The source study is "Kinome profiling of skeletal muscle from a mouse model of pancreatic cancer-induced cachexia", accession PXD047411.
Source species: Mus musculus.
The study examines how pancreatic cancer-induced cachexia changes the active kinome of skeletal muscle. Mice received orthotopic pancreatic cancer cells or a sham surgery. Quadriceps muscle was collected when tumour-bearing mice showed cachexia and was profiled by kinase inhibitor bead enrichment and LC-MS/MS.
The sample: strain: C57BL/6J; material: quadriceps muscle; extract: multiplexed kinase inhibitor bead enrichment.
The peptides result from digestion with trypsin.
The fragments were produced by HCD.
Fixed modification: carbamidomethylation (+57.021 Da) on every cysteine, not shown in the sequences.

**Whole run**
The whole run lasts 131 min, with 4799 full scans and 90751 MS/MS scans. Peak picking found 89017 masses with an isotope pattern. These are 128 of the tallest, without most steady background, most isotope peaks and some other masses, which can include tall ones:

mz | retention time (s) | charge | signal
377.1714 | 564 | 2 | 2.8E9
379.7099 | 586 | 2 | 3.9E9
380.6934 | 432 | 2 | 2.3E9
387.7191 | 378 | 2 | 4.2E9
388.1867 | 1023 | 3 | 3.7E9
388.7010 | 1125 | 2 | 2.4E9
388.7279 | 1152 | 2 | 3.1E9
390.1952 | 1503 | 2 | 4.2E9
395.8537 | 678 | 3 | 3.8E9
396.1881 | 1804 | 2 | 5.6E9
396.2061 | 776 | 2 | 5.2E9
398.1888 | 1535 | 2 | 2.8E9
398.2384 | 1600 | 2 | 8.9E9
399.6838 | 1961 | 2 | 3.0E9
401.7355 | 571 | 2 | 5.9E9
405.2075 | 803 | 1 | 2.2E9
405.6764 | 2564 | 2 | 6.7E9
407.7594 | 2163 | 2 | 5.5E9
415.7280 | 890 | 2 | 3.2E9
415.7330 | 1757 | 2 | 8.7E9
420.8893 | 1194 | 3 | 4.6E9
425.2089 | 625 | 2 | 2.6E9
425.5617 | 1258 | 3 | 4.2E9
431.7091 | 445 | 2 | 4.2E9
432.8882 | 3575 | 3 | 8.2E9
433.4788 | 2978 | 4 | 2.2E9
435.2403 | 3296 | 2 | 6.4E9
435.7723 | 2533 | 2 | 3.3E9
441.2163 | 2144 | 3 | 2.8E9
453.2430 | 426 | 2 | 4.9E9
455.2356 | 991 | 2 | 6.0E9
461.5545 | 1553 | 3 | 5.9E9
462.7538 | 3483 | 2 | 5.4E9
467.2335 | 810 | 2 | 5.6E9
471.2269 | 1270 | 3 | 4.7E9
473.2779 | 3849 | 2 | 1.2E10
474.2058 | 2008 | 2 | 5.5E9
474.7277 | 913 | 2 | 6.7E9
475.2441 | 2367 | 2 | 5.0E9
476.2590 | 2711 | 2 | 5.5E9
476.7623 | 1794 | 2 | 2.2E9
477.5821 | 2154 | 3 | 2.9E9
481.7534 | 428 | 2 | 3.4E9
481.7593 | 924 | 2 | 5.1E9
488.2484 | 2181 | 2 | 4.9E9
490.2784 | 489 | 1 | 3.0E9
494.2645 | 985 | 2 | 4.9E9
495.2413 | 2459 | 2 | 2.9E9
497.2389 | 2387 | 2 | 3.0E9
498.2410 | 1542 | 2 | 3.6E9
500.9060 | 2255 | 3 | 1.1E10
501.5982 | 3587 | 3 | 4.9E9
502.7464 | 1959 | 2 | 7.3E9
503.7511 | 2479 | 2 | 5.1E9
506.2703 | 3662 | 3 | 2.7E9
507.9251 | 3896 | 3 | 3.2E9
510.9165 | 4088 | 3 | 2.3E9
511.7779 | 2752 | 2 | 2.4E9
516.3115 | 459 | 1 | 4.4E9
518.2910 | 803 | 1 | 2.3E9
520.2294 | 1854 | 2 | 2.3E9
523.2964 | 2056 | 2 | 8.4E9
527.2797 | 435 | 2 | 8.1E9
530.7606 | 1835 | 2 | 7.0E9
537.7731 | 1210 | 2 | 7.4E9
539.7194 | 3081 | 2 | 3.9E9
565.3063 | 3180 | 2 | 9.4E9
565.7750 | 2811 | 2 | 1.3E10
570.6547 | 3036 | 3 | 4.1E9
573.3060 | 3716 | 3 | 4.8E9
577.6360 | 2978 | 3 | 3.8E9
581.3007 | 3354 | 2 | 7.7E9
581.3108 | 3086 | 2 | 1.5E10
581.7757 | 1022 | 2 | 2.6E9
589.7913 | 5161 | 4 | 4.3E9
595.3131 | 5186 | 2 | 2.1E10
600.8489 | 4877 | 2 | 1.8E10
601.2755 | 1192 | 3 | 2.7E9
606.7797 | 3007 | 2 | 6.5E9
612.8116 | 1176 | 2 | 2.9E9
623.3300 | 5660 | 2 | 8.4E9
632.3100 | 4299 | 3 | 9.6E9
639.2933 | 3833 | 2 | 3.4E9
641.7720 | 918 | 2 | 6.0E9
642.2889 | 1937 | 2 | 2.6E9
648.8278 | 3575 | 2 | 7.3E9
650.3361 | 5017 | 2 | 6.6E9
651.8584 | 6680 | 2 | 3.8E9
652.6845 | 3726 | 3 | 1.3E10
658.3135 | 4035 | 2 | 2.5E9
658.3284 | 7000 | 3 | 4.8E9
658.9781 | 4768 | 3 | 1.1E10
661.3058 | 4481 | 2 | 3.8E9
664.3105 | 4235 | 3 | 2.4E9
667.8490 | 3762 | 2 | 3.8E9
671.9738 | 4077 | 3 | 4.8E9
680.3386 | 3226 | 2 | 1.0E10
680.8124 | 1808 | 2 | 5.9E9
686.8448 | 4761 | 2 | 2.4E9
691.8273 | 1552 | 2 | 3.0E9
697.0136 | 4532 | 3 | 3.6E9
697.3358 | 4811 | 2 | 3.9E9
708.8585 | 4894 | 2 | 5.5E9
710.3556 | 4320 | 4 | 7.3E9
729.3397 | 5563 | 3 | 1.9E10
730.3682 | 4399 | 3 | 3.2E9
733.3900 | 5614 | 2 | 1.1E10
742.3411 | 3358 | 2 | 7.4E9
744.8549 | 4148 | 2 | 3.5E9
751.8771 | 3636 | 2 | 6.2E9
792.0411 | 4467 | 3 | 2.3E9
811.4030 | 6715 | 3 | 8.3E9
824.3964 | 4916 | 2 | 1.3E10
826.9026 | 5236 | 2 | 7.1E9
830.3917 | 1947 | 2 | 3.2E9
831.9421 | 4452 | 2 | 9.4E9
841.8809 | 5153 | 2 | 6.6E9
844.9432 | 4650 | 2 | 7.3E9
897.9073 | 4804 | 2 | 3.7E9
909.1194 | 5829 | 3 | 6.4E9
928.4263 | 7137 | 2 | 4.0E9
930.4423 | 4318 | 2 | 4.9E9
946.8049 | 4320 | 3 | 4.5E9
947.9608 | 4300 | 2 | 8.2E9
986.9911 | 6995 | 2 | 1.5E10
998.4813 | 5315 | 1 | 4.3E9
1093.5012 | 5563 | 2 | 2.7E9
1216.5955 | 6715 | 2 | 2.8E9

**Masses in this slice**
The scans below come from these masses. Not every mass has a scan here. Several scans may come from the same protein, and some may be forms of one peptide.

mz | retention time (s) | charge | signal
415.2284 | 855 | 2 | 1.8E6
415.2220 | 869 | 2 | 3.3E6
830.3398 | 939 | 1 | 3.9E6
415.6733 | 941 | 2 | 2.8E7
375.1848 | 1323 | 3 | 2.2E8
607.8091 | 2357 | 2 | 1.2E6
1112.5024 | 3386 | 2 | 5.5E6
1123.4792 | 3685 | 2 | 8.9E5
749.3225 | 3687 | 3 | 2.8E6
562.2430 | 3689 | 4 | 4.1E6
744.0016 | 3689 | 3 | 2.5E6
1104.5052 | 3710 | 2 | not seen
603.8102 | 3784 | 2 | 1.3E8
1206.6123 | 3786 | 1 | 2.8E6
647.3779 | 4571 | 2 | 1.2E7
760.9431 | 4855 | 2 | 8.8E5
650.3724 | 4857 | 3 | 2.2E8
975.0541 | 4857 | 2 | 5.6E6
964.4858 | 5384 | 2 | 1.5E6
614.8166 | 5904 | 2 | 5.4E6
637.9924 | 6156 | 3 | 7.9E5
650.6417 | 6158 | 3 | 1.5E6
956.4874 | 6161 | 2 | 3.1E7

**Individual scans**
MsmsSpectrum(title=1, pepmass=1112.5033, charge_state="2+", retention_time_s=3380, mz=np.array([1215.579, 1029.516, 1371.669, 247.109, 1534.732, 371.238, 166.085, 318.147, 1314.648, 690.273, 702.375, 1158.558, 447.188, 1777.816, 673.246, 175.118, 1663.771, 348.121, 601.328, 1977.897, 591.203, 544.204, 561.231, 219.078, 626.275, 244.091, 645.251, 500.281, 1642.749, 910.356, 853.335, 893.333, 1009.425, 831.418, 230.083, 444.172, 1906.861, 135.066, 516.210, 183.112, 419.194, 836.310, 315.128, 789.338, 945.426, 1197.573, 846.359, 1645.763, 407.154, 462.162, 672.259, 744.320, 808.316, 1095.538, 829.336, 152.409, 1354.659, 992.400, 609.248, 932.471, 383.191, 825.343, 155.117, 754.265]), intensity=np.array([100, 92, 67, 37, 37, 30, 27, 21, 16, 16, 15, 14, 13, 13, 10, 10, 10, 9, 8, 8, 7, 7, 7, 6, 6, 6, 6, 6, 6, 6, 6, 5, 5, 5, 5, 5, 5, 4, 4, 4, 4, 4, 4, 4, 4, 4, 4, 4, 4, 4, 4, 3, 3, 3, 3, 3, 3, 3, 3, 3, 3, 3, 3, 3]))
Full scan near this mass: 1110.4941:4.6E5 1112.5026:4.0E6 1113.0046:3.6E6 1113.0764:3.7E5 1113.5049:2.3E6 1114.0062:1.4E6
Peak assignments: 175.118 -> y1; 183.112 -> b2-CH4SO; 219.078 -> M[Oxidation]A internal; 244.091 -> EN internal; 247.109 -> b2; 315.128 -> AEN internal; 318.147 -> b3; 348.121 -> M[Oxidation]AE internal; 371.238 -> y3; 383.191 -> b4-CH4SO; 407.154 -> NEY internal; 419.194 -> a4; 444.172 -> AENE internal; 447.188 -> b4; 462.162 -> M[Oxidation]AEN internal; 500.281 -> y4; 544.204 -> b5-NH3; 561.231 -> b5; 601.328 -> y5; 626.275 -> b6-CH4SO; 672.259 -> b6-H2O; 673.246 -> b6-NH3; 690.273 -> b6; 702.375 -> y6; 789.338 -> b7-CH4SO; 825.343 -> a7; 831.418 -> y7; 836.310 -> b7-NH3; 846.359 -> b8-CH4SO; 853.335 -> b7; 893.333 -> b8-NH3; 910.356 -> b8; 932.471 -> y8; 945.426 -> y17-NH3++; 992.400 -> b9-NH3; 1009.425 -> b9; 1029.516 -> y9; 1158.558 -> y10; 1197.573 -> y11-H2O; 1215.579 -> y11; 1314.648 -> y12; 1371.669 -> y13; 1534.732 -> y14; 1645.763 -> y15-H2O; 1663.771 -> y15; 1777.816 -> y16; 1906.861 -> y17; 1977.897 -> y18
Proposed peptide: VM[Oxidation]AENEYGVGEPTETTEPVR
Conf.: high
Other possibilities: none

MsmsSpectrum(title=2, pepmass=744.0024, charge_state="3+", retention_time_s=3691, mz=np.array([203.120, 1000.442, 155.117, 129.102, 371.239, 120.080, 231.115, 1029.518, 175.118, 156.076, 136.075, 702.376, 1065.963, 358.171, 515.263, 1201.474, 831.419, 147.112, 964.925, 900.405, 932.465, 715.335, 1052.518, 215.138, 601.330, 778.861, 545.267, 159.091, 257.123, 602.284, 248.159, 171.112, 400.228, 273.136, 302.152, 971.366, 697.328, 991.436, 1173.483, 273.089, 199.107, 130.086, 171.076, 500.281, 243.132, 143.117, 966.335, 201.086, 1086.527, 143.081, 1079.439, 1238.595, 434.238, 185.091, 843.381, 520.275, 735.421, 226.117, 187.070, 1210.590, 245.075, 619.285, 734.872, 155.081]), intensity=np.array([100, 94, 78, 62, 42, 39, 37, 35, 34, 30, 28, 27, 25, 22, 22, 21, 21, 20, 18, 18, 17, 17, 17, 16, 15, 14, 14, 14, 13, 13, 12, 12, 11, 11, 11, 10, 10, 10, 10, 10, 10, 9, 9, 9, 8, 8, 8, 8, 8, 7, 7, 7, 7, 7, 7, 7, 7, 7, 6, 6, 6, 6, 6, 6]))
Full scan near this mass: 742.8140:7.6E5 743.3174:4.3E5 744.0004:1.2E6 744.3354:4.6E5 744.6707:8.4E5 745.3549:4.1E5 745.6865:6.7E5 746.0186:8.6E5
Compared with scan 1, the neutral mass is about 5.99 Da heavier. The peaks in common include that scan's y1, y3, y4, y5, y6, y7, y8 and y9.
Peak assignments: 136.075 -> imm Y; 171.112 -> PT-CO internal; 175.118 -> y1; 199.107 -> PT internal; 201.086 -> AE internal; 203.120 -> a2; 231.115 -> b2; 302.152 -> b3; 371.239 -> y3; 500.281 -> y4; 515.263 -> y9++; 601.330 -> y5; 619.285 -> y11++; 697.328 -> y13++; 702.376 -> y6; 778.861 -> y14++; 831.419 -> y7; 843.381 -> y15++; 900.405 -> y16++; 932.465 -> y8; 964.925 -> y17++; 991.436 -> y18-H2O++; 1000.442 -> y18++; 1029.518 -> y9; 1065.963 -> y19++; 1173.483 -> a11; 1201.474 -> b11
Proposed peptide: VMAENEYGVGEPTETTEPVR + a sodium ion in place of a proton (+21.982 Da) (site open)
Conf.: fairly high
Other possibilities: none

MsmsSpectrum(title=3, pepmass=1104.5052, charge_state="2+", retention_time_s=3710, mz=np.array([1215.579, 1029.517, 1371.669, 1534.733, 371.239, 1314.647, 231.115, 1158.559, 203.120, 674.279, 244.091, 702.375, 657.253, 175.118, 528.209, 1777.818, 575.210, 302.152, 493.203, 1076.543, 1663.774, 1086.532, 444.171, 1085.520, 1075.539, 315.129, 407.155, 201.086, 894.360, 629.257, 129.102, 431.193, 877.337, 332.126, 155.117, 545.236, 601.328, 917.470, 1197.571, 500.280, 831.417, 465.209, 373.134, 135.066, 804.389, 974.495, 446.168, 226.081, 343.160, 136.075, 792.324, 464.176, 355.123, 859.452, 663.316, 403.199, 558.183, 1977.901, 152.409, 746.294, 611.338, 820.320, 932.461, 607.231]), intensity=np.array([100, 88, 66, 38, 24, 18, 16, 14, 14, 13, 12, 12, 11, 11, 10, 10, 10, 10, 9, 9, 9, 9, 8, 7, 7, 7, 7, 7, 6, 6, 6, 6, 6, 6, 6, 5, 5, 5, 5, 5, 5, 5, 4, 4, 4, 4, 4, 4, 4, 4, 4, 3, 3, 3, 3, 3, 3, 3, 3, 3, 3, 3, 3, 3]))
Compared with scan 1, this peptide measures about 16.00 Da lighter. Shared peaks include that scan's y10, y11, y12, y13, y14, y15, y16 and y18. Moved by the same mass: that scan's b2 to 231.115, b3 to 302.152, b4 to 431.193, b5 to 545.236, b6 to 674.279.
Peak assignments: 136.075 -> imm Y; 175.118 -> y1; 201.086 -> AE internal; 203.120 -> a2; 226.081 -> EN-H2O internal; 231.115 -> b2; 244.091 -> EN internal; 302.152 -> b3; 315.129 -> AEN internal; 332.126 -> MAE internal; 343.160 -> GVGE internal; 355.123 -> ENE-H2O internal; 371.239 -> y3; 373.134 -> ENE internal; 403.199 -> a4; 407.155 -> NEY internal; 431.193 -> b4; 444.171 -> AENE internal; 446.168 -> MAEN internal; 464.176 -> NEYG internal; 500.280 -> y4; 528.209 -> b5-NH3; 545.236 -> b5; 601.328 -> y5; 657.253 -> b6-NH3; 674.279 -> b6; 702.375 -> y6; 820.320 -> b7-NH3; 831.417 -> y7; 877.337 -> b8-NH3; 894.360 -> b8; 932.461 -> y8; 1029.517 -> y9; 1158.559 -> y10; 1197.571 -> y11-H2O; 1215.579 -> y11; 1314.647 -> y12; 1371.669 -> y13; 1534.733 -> y14; 1663.774 -> y15; 1777.818 -> y16; 1977.901 -> y18
Proposed peptide: VMAENEYGVGEPTETTEPVR
Conf.: high
Other possibilities: none

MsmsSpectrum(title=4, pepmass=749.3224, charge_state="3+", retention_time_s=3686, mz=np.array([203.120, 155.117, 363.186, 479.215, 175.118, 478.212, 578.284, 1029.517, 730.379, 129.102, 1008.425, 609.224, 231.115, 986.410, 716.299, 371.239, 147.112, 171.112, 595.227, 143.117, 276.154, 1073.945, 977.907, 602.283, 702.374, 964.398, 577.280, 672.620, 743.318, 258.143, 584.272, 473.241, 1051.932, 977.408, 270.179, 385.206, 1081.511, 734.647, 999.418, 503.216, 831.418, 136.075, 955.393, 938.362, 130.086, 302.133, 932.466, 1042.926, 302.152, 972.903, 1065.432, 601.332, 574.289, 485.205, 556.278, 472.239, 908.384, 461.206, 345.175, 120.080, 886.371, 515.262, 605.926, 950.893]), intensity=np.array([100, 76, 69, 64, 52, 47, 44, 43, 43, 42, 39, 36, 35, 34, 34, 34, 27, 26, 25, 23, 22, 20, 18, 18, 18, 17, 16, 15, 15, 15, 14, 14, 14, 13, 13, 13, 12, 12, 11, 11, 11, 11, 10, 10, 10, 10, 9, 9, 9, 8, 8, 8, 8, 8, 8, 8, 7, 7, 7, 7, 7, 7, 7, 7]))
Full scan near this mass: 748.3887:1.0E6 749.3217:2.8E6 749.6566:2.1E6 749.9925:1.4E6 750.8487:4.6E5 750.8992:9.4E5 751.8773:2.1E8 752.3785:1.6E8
Compared with scan 3, the neutral mass is about 37.95 Da heavier. Recurring here: that scan's b3, y1, y3, y5, y6, y7, y8 and y9.
Peak assignments: 136.075 -> imm Y; 175.118 -> y1; 203.120 -> a2; 231.115 -> b2; 302.152 -> b3; 371.239 -> y3; 515.262 -> y9++; 601.332 -> y5; 672.620 -> y18+++; 702.374 -> y6; 716.299 -> y19+++; 743.318 -> precursor-H2O+++; 831.418 -> y7; 908.384 -> y16++; 932.466 -> y8; 964.398 -> y17-NH3++; 972.903 -> y17++; 999.418 -> y18-H2O++; 1008.425 -> y18++; 1029.517 -> y9; 1065.432 -> y19-NH3++; 1073.945 -> y19++
Proposed peptide: VMAENEYGVGEPTETTEPVR and a calcium ion in place of two protons (+37.947 Da), position not fixed by the fragments
Conf.: fairly high
Other possibilities: none

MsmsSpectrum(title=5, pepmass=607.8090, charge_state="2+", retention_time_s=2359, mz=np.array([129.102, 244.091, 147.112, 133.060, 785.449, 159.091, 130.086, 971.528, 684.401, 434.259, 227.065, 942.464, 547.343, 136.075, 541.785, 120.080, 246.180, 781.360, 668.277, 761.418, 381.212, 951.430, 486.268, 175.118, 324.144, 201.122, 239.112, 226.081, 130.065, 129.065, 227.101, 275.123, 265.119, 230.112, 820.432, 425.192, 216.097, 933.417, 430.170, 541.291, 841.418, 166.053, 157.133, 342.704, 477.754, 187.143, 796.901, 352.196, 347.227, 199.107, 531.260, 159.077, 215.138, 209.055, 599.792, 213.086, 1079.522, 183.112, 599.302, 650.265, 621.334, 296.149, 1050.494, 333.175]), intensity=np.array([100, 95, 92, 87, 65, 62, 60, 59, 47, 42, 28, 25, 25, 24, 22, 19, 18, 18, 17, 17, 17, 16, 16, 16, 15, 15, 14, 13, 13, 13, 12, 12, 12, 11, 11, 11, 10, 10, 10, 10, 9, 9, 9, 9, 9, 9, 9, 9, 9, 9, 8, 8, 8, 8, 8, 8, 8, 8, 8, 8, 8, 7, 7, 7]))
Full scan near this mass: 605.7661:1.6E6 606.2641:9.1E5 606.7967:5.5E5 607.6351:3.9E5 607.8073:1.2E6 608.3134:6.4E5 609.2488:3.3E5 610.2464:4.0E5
Peak assignments: 129.102 -> y1-H2O; 130.086 -> y1-NH3; 147.112 -> y1; 159.091 -> imm W; 183.112 -> IS-H2O internal; 201.122 -> IS internal; 216.097 -> a2; 226.081 -> b2-H2O; 227.065 -> b2-NH3; 239.112 -> TH internal; 244.091 -> b2; 246.180 -> y2; 342.704 -> y6++; 347.227 -> y3; 352.196 -> THI internal; 425.192 -> WTH internal; 430.170 -> b3; 434.259 -> y4; 477.754 -> y8-NH3++; 486.268 -> y8++; 541.291 -> y9-H2O++; 541.785 -> y9-NH3++; 547.343 -> y5; 599.302 -> precursor-NH3++; 650.265 -> b5-H2O; 668.277 -> b5; 684.401 -> y6; 781.360 -> b6; 785.449 -> y7; 951.430 -> b8-H2O; 971.528 -> y8; 1050.494 -> b9-H2O
Proposed peptide: DQWTHISTVK
Conf.: high
Other possibilities: none

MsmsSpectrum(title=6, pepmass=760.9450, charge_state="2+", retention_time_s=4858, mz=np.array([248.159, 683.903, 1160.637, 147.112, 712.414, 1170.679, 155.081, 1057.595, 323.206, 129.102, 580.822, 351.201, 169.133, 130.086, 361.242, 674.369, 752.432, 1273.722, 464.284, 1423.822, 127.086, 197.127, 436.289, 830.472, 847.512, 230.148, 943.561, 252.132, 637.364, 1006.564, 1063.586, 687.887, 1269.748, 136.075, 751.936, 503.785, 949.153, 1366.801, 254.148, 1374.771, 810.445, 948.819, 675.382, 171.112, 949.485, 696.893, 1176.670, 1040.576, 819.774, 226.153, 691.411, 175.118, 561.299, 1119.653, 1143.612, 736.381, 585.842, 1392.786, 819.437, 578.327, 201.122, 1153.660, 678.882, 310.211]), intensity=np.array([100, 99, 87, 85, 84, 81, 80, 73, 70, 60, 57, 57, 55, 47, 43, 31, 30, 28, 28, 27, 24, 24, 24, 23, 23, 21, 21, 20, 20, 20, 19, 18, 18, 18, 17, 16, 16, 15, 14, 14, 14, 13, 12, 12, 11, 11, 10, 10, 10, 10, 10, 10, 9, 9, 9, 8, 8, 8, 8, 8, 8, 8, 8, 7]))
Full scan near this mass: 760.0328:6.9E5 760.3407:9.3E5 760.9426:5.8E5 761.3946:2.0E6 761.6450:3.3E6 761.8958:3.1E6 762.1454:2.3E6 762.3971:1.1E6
Peak assignments: 127.086 -> a2; 129.102 -> y1-H2O; 130.086 -> y1-NH3; 147.112 -> y1; 155.081 -> b2; 169.133 -> PV-CO internal; 197.127 -> PV internal; 230.148 -> y2-H2O; 248.159 -> y2; 252.132 -> b3; 254.148 -> GPV internal; 310.211 -> PVL internal; 323.206 -> a4; 351.201 -> b4; 361.242 -> y3; 436.289 -> a5; 464.284 -> b5; 561.299 -> b6-NH3; 578.327 -> b6; 580.822 -> b11++; 585.842 -> y10++; 637.364 -> b12++; 674.369 -> y6; 678.882 -> b13-H2O++; 683.903 -> y12++; 687.887 -> b13++; 691.411 -> b7; 712.414 -> y13++; 751.936 -> precursor-H2O++; 752.432 -> precursor-NH3++; 830.472 -> y7; 847.512 -> b8; 943.561 -> y8; 1040.576 -> y9-NH3; 1057.595 -> y9; 1143.612 -> b11-NH3; 1153.660 -> y10-NH3; 1160.637 -> b11; 1170.679 -> y10; 1269.748 -> y11; 1273.722 -> b12; 1366.801 -> y12; 1374.771 -> b13; 1423.822 -> y13
Proposed peptide: PGPVLNLRPTDITK
Conf.: high
Other possibilities: none

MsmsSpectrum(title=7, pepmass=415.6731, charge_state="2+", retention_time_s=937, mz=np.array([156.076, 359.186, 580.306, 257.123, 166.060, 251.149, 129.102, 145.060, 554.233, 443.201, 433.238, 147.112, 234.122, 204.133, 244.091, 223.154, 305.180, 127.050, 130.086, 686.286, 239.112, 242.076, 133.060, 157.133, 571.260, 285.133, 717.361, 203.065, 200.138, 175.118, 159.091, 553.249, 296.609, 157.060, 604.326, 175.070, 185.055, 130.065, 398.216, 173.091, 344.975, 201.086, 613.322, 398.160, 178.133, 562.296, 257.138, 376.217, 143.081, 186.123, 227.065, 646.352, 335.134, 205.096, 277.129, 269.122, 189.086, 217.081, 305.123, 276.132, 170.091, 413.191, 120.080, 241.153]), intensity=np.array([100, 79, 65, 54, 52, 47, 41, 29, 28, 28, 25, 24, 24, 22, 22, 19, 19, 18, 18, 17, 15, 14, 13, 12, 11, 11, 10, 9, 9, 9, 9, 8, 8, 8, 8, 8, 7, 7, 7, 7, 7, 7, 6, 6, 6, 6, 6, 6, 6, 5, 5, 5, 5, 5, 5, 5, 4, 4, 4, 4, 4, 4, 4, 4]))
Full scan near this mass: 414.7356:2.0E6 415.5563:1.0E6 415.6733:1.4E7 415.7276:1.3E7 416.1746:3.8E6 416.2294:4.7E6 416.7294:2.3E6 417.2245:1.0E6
Peak assignments: 127.050 -> b2-H2O; 145.060 -> b2; 156.076 -> y1; 159.091 -> imm W; 239.112 -> y2-H2O; 242.076 -> b3-H2O; 257.123 -> y2; 277.129 -> y4-H2O++; 335.134 -> y5-NH3++; 443.201 -> y3; 553.249 -> y4-H2O; 554.233 -> y4-NH3; 571.260 -> y4; 686.286 -> y5
Proposed peptide: GSDQWTH
Conf.: high
Other possibilities: none

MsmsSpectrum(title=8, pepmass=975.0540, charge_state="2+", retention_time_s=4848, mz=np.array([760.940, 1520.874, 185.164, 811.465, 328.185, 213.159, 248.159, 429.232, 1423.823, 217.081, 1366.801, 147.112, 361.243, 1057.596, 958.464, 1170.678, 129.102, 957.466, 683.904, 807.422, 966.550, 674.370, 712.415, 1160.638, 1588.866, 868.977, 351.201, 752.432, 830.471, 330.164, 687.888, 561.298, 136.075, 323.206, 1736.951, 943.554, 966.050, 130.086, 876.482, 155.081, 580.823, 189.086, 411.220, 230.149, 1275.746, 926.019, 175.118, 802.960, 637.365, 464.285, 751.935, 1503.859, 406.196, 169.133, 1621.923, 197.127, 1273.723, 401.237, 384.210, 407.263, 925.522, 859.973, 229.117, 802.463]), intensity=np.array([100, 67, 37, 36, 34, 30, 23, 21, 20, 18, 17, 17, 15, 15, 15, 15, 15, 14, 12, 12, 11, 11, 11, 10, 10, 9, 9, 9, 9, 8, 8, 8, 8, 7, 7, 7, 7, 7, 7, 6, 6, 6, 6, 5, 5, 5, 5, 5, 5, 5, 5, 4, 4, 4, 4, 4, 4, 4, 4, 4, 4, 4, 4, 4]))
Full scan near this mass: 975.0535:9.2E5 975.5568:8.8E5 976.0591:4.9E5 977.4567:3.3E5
Against scan 6, this peptide measures about 428.22 Da heavier. The two peak together, so the shorter may have broken off the longer in the ion source. Shared peaks include that scan's y7, y8, y9, y10, y12, y12++, y13 and y13++. Moved by the same mass: that scan's b8 to 1275.746 (b12 here), b11 to 1588.866 (b15 here).
Peak assignments: 129.102 -> y1-H2O; 130.086 -> y1-NH3; 147.112 -> y1; 155.081 -> PG internal; 169.133 -> PV-CO internal; 185.164 -> a2; 189.086 -> DT-CO internal; 197.127 -> PV internal; 213.159 -> b2; 217.081 -> DT internal; 229.117 -> LD internal; 230.149 -> y2-H2O; 248.159 -> y2; 328.185 -> b3; 330.164 -> LDT internal; 351.201 -> PGPV internal; 361.243 -> y3; 401.237 -> a4; 411.220 -> b4-H2O; 429.232 -> b4; 464.285 -> PGPVL internal; 674.370 -> y6; 683.904 -> y12++; 712.415 -> y13++; 751.935 -> y14-H2O++; 752.432 -> y14-NH3++; 760.940 -> y14++; 802.463 -> y15-H2O++; 802.960 -> y15-H2O++ M+1; 811.465 -> y15++; 830.471 -> y7; 859.973 -> y16-H2O++; 868.977 -> y16++; 925.522 -> y17++; 926.019 -> y17++ M+1; 943.554 -> y8; 966.050 -> precursor-H2O++; 966.550 -> precursor-H2O++ M+1; 1057.596 -> y9; 1170.678 -> y10; 1275.746 -> b12; 1366.801 -> y12; 1423.823 -> y13; 1503.859 -> y14-NH3; 1520.874 -> y14; 1588.866 -> b15; 1621.923 -> y15; 1736.951 -> y16
Proposed peptide: VLDTPGPVLNLRPTDITK
Conf.: high
Other possibilities: none

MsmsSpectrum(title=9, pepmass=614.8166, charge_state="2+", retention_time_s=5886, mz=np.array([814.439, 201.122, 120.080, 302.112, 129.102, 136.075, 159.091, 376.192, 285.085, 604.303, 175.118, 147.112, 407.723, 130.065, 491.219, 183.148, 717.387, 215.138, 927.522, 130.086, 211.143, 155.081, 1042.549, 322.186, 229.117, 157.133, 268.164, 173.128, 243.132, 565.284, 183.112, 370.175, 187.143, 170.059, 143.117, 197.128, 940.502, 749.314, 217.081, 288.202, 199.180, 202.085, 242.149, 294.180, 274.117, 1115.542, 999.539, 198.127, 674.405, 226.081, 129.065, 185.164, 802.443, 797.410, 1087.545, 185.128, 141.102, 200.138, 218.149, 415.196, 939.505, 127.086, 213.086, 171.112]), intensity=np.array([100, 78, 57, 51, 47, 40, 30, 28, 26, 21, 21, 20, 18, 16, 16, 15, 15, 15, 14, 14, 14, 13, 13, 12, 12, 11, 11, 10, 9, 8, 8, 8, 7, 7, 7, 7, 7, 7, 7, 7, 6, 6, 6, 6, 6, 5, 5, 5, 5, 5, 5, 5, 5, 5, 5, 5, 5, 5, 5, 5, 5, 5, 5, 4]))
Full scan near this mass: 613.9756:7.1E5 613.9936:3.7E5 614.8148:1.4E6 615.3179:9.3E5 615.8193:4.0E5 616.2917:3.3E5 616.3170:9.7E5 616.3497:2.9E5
Peak assignments: 159.091 -> imm W; 175.118 -> y1; 274.117 -> a2; 302.112 -> b2; 376.192 -> y4; 407.723 -> y8++; 415.196 -> b3; 491.219 -> y5; 604.303 -> y6; 717.387 -> y7; 797.410 -> y8-NH3; 814.439 -> y8; 927.522 -> y9; 1042.549 -> y10
Proposed peptide: WDLPLIDGGSR
Conf.: high
Other possibilities: none

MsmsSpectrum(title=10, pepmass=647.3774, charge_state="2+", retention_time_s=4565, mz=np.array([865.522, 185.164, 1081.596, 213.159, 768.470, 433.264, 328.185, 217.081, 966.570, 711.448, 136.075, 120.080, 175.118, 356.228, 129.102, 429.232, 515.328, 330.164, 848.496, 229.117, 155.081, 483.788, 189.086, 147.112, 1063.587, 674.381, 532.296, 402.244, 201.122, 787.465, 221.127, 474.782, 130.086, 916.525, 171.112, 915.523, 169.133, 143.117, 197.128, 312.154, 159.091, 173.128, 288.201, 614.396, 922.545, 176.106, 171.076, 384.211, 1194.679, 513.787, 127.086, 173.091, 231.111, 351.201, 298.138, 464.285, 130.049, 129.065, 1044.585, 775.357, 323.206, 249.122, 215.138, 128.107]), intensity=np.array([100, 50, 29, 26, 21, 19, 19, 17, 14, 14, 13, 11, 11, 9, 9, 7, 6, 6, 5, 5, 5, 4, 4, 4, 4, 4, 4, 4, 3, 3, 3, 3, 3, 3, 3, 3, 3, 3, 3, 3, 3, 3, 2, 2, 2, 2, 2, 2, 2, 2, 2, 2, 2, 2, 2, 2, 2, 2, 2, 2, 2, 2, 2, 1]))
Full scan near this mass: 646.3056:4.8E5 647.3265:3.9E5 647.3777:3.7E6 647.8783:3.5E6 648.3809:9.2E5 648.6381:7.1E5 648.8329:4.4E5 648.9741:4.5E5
Against scan 8, the neutral mass is about 655.35 Da lighter. Shared peaks include scan 8's b2, b3 and b4. Shifted by that mass: that scan's y7 to 175.118 (y1 here), y8 to 288.201 (y2 here), y9 to 402.244 (y3 here), y10 to 515.328 (y4 here), y12 to 711.448 (y6 here).
Peak assignments: 127.086 -> PG-CO internal; 155.081 -> PG internal; 169.133 -> PV-CO internal; 175.118 -> y1; 185.164 -> a2; 189.086 -> DT-CO internal; 197.128 -> PV internal; 201.122 -> LD-CO internal; 213.159 -> b2; 217.081 -> DT internal; 229.117 -> LD internal; 288.201 -> y2; 312.154 -> LDT-H2O internal; 328.185 -> b3; 330.164 -> LDT internal; 351.201 -> PGPV internal; 356.228 -> y6++; 402.244 -> y3; 429.232 -> b4; 433.264 -> y8++; 464.285 -> PGPVL internal; 474.782 -> y9-H2O++; 483.788 -> y9++; 515.328 -> y4; 532.296 -> y10-H2O++; 614.396 -> y5; 711.448 -> y6; 768.470 -> y7; 848.496 -> y8-NH3; 865.522 -> y8; 966.570 -> y9; 1063.587 -> y10-H2O; 1081.596 -> y10; 1194.679 -> y11
Proposed peptide: VLDTPGPVLNLR
Conf.: high
Other possibilities: none

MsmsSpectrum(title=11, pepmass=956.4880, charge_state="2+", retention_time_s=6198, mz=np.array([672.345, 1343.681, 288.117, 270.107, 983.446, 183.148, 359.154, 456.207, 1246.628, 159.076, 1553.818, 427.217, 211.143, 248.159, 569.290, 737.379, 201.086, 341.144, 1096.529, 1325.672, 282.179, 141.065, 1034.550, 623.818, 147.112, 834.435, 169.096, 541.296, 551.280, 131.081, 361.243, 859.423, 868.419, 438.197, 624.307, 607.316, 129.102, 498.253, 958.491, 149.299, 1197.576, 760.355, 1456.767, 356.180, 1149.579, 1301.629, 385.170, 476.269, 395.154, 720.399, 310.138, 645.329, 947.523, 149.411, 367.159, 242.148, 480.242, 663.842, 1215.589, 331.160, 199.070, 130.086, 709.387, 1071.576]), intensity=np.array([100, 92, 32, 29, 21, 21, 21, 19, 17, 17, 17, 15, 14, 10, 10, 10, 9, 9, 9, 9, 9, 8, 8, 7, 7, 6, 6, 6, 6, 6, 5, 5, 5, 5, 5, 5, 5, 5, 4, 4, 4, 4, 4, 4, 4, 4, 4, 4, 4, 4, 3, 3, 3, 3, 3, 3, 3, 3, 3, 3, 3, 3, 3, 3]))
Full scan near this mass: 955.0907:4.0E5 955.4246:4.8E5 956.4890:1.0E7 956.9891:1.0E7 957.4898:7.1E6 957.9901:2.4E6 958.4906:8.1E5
Peak assignments: 129.102 -> y1-H2O; 130.086 -> y1-NH3; 131.081 -> a2; 141.065 -> b2-H2O; 147.112 -> y1; 159.076 -> b2; 169.096 -> AP internal; 183.148 -> PL-CO internal; 201.086 -> EA internal; 211.143 -> PL internal; 248.159 -> y2; 270.107 -> b3-H2O; 282.179 -> APL internal; 288.117 -> b3; 310.138 -> PPD internal; 331.160 -> a4; 341.144 -> b4-H2O; 359.154 -> b4; 361.243 -> y3; 385.170 -> SEAP internal; 438.197 -> b5-H2O; 456.207 -> b5; 476.269 -> y4; 541.296 -> a6; 551.280 -> b6-H2O; 569.290 -> b6; 623.818 -> y11++; 672.345 -> y12++; 720.399 -> y6; 834.435 -> y7; 947.523 -> y8; 1034.550 -> y9; 1149.579 -> y10; 1246.628 -> y11; 1325.672 -> y12-H2O; 1343.681 -> y12; 1456.767 -> y13; 1553.818 -> y14
Proposed peptide: ASEAPLPPDSLNIMDITK
Conf.: high
Other possibilities: none

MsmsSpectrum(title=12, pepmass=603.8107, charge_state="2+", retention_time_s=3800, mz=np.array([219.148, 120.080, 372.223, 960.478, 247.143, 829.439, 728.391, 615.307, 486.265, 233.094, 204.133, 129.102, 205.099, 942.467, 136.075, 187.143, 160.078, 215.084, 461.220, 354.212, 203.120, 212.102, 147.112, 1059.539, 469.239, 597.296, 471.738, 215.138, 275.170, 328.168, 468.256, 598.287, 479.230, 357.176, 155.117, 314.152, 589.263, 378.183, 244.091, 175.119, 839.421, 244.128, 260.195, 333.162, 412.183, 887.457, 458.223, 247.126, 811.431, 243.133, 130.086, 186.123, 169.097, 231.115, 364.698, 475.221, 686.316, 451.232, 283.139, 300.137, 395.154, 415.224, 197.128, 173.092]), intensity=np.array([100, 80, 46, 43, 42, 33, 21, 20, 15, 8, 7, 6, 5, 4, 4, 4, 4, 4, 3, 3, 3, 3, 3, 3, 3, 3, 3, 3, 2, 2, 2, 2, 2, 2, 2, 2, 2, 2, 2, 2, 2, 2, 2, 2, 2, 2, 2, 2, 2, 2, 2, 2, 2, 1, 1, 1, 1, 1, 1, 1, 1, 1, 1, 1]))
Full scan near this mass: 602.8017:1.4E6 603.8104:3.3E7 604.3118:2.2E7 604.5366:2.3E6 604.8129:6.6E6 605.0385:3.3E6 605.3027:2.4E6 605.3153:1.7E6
Peak assignments: 120.080 -> imm F; 129.102 -> y1-H2O; 130.086 -> y1-NH3; 147.112 -> y1; 169.097 -> PA internal; 186.123 -> y2-H2O; 187.143 -> TI-CO internal; 197.128 -> TI-H2O internal; 203.120 -> VM-CO internal; 204.133 -> y2; 205.099 -> MT-CO internal; 212.102 -> NP internal; 215.084 -> MT-H2O internal; 215.138 -> TI internal; 219.148 -> a2; 231.115 -> VM internal; 233.094 -> MT internal; 243.133 -> IE internal; 244.091 -> EN internal; 247.143 -> b2; 275.170 -> y3; 283.139 -> NPA internal; 354.212 -> y4-H2O; 357.176 -> IEN internal; 364.698 -> y7++; 372.223 -> y4; 378.183 -> b3; 412.183 -> ENPA internal; 415.224 -> y8++; 451.232 -> a4; 458.223 -> TIEN internal; 461.220 -> b4-H2O; 469.239 -> y5-NH3; 471.738 -> y9-H2O++; 475.221 -> MTIE internal; 479.230 -> b4; 486.265 -> y5; 597.296 -> y6-H2O; 615.307 -> y6; 728.391 -> y7; 811.431 -> y8-H2O; 829.439 -> y8; 942.467 -> y9-H2O; 960.478 -> y9; 1059.539 -> y10
Proposed peptide: FVMTIENPAGK
Conf.: high
Other possibilities: none

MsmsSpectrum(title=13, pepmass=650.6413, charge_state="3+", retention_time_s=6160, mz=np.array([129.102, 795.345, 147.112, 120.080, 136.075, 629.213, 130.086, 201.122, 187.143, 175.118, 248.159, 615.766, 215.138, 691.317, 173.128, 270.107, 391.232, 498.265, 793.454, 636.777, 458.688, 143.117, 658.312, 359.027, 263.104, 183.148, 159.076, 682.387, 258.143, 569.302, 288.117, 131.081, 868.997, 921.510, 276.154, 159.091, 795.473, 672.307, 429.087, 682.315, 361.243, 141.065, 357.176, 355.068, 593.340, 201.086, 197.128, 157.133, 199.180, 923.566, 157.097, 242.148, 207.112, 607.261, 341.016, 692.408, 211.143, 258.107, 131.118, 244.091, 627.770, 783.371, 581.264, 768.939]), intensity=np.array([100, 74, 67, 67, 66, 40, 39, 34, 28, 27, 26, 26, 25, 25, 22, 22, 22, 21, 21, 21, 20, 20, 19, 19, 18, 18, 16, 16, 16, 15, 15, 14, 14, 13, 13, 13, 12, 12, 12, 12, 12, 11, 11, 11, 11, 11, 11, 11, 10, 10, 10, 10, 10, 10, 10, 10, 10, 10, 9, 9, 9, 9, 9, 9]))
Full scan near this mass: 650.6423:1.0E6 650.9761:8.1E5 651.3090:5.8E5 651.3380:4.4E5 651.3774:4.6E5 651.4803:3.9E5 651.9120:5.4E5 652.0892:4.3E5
Peak assignments: 129.102 -> y1-H2O; 130.086 -> y1-NH3; 131.081 -> a2; 141.065 -> b2-H2O; 147.112 -> y1; 159.076 -> b2; 248.159 -> y2; 270.107 -> b3-H2O; 288.117 -> b3; 361.243 -> y3; 682.315 -> y12-H2O++; 691.317 -> y12++
Proposed peptide: ASEAPLPPDSLNIMDITK plus a calcium ion in place of two protons (+37.947 Da), site not determined
Conf.: low
Other possibilities: none

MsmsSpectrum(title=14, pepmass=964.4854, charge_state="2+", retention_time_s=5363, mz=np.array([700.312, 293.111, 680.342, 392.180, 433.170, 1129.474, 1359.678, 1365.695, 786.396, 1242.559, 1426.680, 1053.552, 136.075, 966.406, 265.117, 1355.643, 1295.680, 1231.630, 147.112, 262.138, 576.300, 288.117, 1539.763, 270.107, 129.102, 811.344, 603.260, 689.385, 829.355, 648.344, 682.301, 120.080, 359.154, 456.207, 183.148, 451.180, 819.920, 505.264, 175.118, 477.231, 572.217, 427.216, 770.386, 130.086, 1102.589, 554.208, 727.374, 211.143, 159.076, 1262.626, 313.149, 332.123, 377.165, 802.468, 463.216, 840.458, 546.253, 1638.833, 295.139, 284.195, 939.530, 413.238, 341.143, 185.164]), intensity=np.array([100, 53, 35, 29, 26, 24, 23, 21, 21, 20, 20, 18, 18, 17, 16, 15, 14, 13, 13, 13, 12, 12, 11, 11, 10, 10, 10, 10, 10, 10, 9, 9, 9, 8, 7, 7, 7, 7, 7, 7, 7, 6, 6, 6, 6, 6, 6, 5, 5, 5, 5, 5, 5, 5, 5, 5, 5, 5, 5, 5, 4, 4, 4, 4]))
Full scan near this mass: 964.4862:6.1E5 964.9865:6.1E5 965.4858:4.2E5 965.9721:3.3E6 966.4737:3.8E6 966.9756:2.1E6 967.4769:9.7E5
Relative to scan 11, the neutral mass is about 15.99 Da heavier. Recurring here: scan 11's b2, b3, b4, b5 and y1. Moved by the same mass, divided by the ion's charge: that scan's y11 to 1262.626, y12 to 1359.678, y12++ to 680.342.
Peak assignments: 129.102 -> y1-H2O; 130.086 -> y1-NH3; 147.112 -> y1; 159.076 -> b2; 270.107 -> b3-H2O; 288.117 -> b3; 341.143 -> b4-H2O; 359.154 -> b4; 456.207 -> b5; 648.344 -> y12-CH4SO++; 680.342 -> y12++; 1262.626 -> y11; 1295.680 -> y12-CH4SO; 1359.678 -> y12
Proposed peptide: ASEAPLPPDSLNIM[Oxidation]DITK
Conf.: fairly high
Other possibilities: none

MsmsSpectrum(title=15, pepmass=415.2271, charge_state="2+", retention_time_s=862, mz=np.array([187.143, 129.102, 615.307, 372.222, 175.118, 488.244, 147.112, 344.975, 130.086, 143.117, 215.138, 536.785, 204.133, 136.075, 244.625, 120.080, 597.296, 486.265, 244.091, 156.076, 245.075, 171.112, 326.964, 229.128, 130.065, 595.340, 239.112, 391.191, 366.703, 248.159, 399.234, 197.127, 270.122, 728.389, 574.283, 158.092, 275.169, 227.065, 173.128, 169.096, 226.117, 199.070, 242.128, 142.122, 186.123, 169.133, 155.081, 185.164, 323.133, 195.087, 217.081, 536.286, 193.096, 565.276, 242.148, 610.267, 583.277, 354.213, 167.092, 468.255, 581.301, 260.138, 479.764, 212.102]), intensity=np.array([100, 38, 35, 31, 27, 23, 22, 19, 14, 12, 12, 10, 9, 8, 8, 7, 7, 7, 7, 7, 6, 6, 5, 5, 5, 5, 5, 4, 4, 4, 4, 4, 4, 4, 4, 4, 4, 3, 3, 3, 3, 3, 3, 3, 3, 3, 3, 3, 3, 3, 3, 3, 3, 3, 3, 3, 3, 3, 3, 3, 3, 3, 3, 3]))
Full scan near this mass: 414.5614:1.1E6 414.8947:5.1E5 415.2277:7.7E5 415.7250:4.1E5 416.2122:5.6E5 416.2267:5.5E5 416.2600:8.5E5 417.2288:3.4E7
Against scan 12, the neutral mass is about 377.17 Da lighter. The peaks in common include scan 12's y1, y2, y3, y4, y5, y6 and y7.
Peak assignments: 129.102 -> y1-H2O; 130.086 -> y1-NH3; 147.112 -> y1; 169.096 -> PA internal; 186.123 -> y2-H2O; 187.143 -> a2; 197.127 -> b2-H2O; 204.133 -> y2; 212.102 -> NP internal; 215.138 -> b2; 226.117 -> PAG internal; 244.091 -> EN internal; 275.169 -> y3; 354.213 -> y4-H2O; 372.222 -> y4; 486.265 -> y5; 597.296 -> y6-H2O; 615.307 -> y6; 728.389 -> y7
Proposed peptide: TIENPAGK
Conf.: fairly high
Other possibilities: none

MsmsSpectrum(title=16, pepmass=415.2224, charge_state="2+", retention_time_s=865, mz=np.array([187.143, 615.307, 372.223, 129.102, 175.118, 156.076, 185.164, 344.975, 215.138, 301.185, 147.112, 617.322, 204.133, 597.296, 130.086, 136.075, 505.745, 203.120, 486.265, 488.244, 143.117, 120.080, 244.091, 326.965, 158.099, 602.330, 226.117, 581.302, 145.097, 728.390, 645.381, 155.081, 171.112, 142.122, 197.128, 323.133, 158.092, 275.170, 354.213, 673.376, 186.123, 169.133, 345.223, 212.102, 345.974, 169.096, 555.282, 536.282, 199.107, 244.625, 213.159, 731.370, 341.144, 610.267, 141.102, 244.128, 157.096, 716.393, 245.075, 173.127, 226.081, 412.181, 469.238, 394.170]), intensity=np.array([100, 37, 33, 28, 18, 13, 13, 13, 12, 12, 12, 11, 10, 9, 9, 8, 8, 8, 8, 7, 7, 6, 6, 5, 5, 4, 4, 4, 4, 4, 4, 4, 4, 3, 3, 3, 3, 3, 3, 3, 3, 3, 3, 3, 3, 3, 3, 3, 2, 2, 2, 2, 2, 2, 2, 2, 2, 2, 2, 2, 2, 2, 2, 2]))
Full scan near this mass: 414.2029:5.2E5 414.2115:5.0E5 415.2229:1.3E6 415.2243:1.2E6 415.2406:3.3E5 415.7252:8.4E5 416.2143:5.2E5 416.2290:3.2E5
Same precursor as scan 15 and at about the same time. Shared peaks include scan 15's b2, y1, y2, y3, y4, y5, y6 and y7.
Peak assignments: 129.102 -> y1-H2O; 130.086 -> y1-NH3; 141.102 -> PA-CO internal; 147.112 -> y1; 169.096 -> PA internal; 186.123 -> y2-H2O; 187.143 -> a2; 197.128 -> b2-H2O; 204.133 -> y2; 212.102 -> NP internal; 215.138 -> b2; 226.081 -> EN-H2O internal; 226.117 -> PAG internal; 244.091 -> EN internal; 275.170 -> y3; 323.133 -> ENP-H2O internal; 341.144 -> ENP internal; 354.213 -> y4-H2O; 372.223 -> y4; 412.181 -> ENPA internal; 469.238 -> y5-NH3; 486.265 -> y5; 597.296 -> y6-H2O; 615.307 -> y6; 728.390 -> y7
Proposed peptide: TIENPAGK
Conf.: high
Other possibilities: none

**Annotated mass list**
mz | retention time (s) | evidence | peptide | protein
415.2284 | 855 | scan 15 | TIENPAGK | Ttn
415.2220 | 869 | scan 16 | TIENPAGK | Ttn
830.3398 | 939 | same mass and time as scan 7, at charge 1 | GSDQWTH | Ttn
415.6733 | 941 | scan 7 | GSDQWTH | Ttn
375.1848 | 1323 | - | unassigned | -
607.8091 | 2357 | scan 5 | DQWTHISTVK | Ttn
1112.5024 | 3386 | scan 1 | VM[Oxidation]AENEYGVGEPTETTEPVR | Ttn
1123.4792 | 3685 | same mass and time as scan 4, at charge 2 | VMAENEYGVGEPTETTEPVR, carrying a calcium ion in place of two protons (+37.947 Da) at an undetermined site | Ttn
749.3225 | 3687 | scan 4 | VMAENEYGVGEPTETTEPVR, carrying a calcium ion in place of two protons (+37.947 Da) at an undetermined site | Ttn
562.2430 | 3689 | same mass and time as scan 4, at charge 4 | VMAENEYGVGEPTETTEPVR, carrying a calcium ion in place of two protons (+37.947 Da) at an undetermined site | Ttn
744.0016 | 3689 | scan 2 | VMAENEYGVGEPTETTEPVR with a sodium ion in place of a proton (+21.982 Da) (unlocalised) | Ttn
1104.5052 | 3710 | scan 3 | VMAENEYGVGEPTETTEPVR | Ttn
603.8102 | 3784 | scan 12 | FVMTIENPAGK | Ttn
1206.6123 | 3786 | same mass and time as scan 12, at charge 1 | FVMTIENPAGK | Ttn
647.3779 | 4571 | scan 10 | VLDTPGPVLNLR | Ttn
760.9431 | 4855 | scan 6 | PGPVLNLRPTDITK | Ttn
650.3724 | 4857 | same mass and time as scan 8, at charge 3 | VLDTPGPVLNLRPTDITK | Ttn
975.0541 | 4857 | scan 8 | VLDTPGPVLNLRPTDITK | Ttn
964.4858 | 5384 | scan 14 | ASEAPLPPDSLNIM[Oxidation]DITK | Ttn
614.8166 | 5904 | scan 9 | WDLPLIDGGSR | Ttn
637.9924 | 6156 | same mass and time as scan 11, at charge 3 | ASEAPLPPDSLNIMDITK | Ttn
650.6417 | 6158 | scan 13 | ASEAPLPPDSLNIMDITK plus a calcium ion in place of two protons (+37.947 Da), site not determined (only a guess) | Ttn, if the peptide is right
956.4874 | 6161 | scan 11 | ASEAPLPPDSLNIMDITK | Ttn

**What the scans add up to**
- Scans 1, 2, 3, 4, 5, 6, 7, 8, 9, 10, 11, 12, 14, 15 and 16: 10 peptides of Titin (Ttn, A2ASS6). These scans cover residues 22634-22644, 22653-22670, 22677-22687, 22730-22767 and 22796-22807 of its 35213 residues. Scan 13 may belong here too.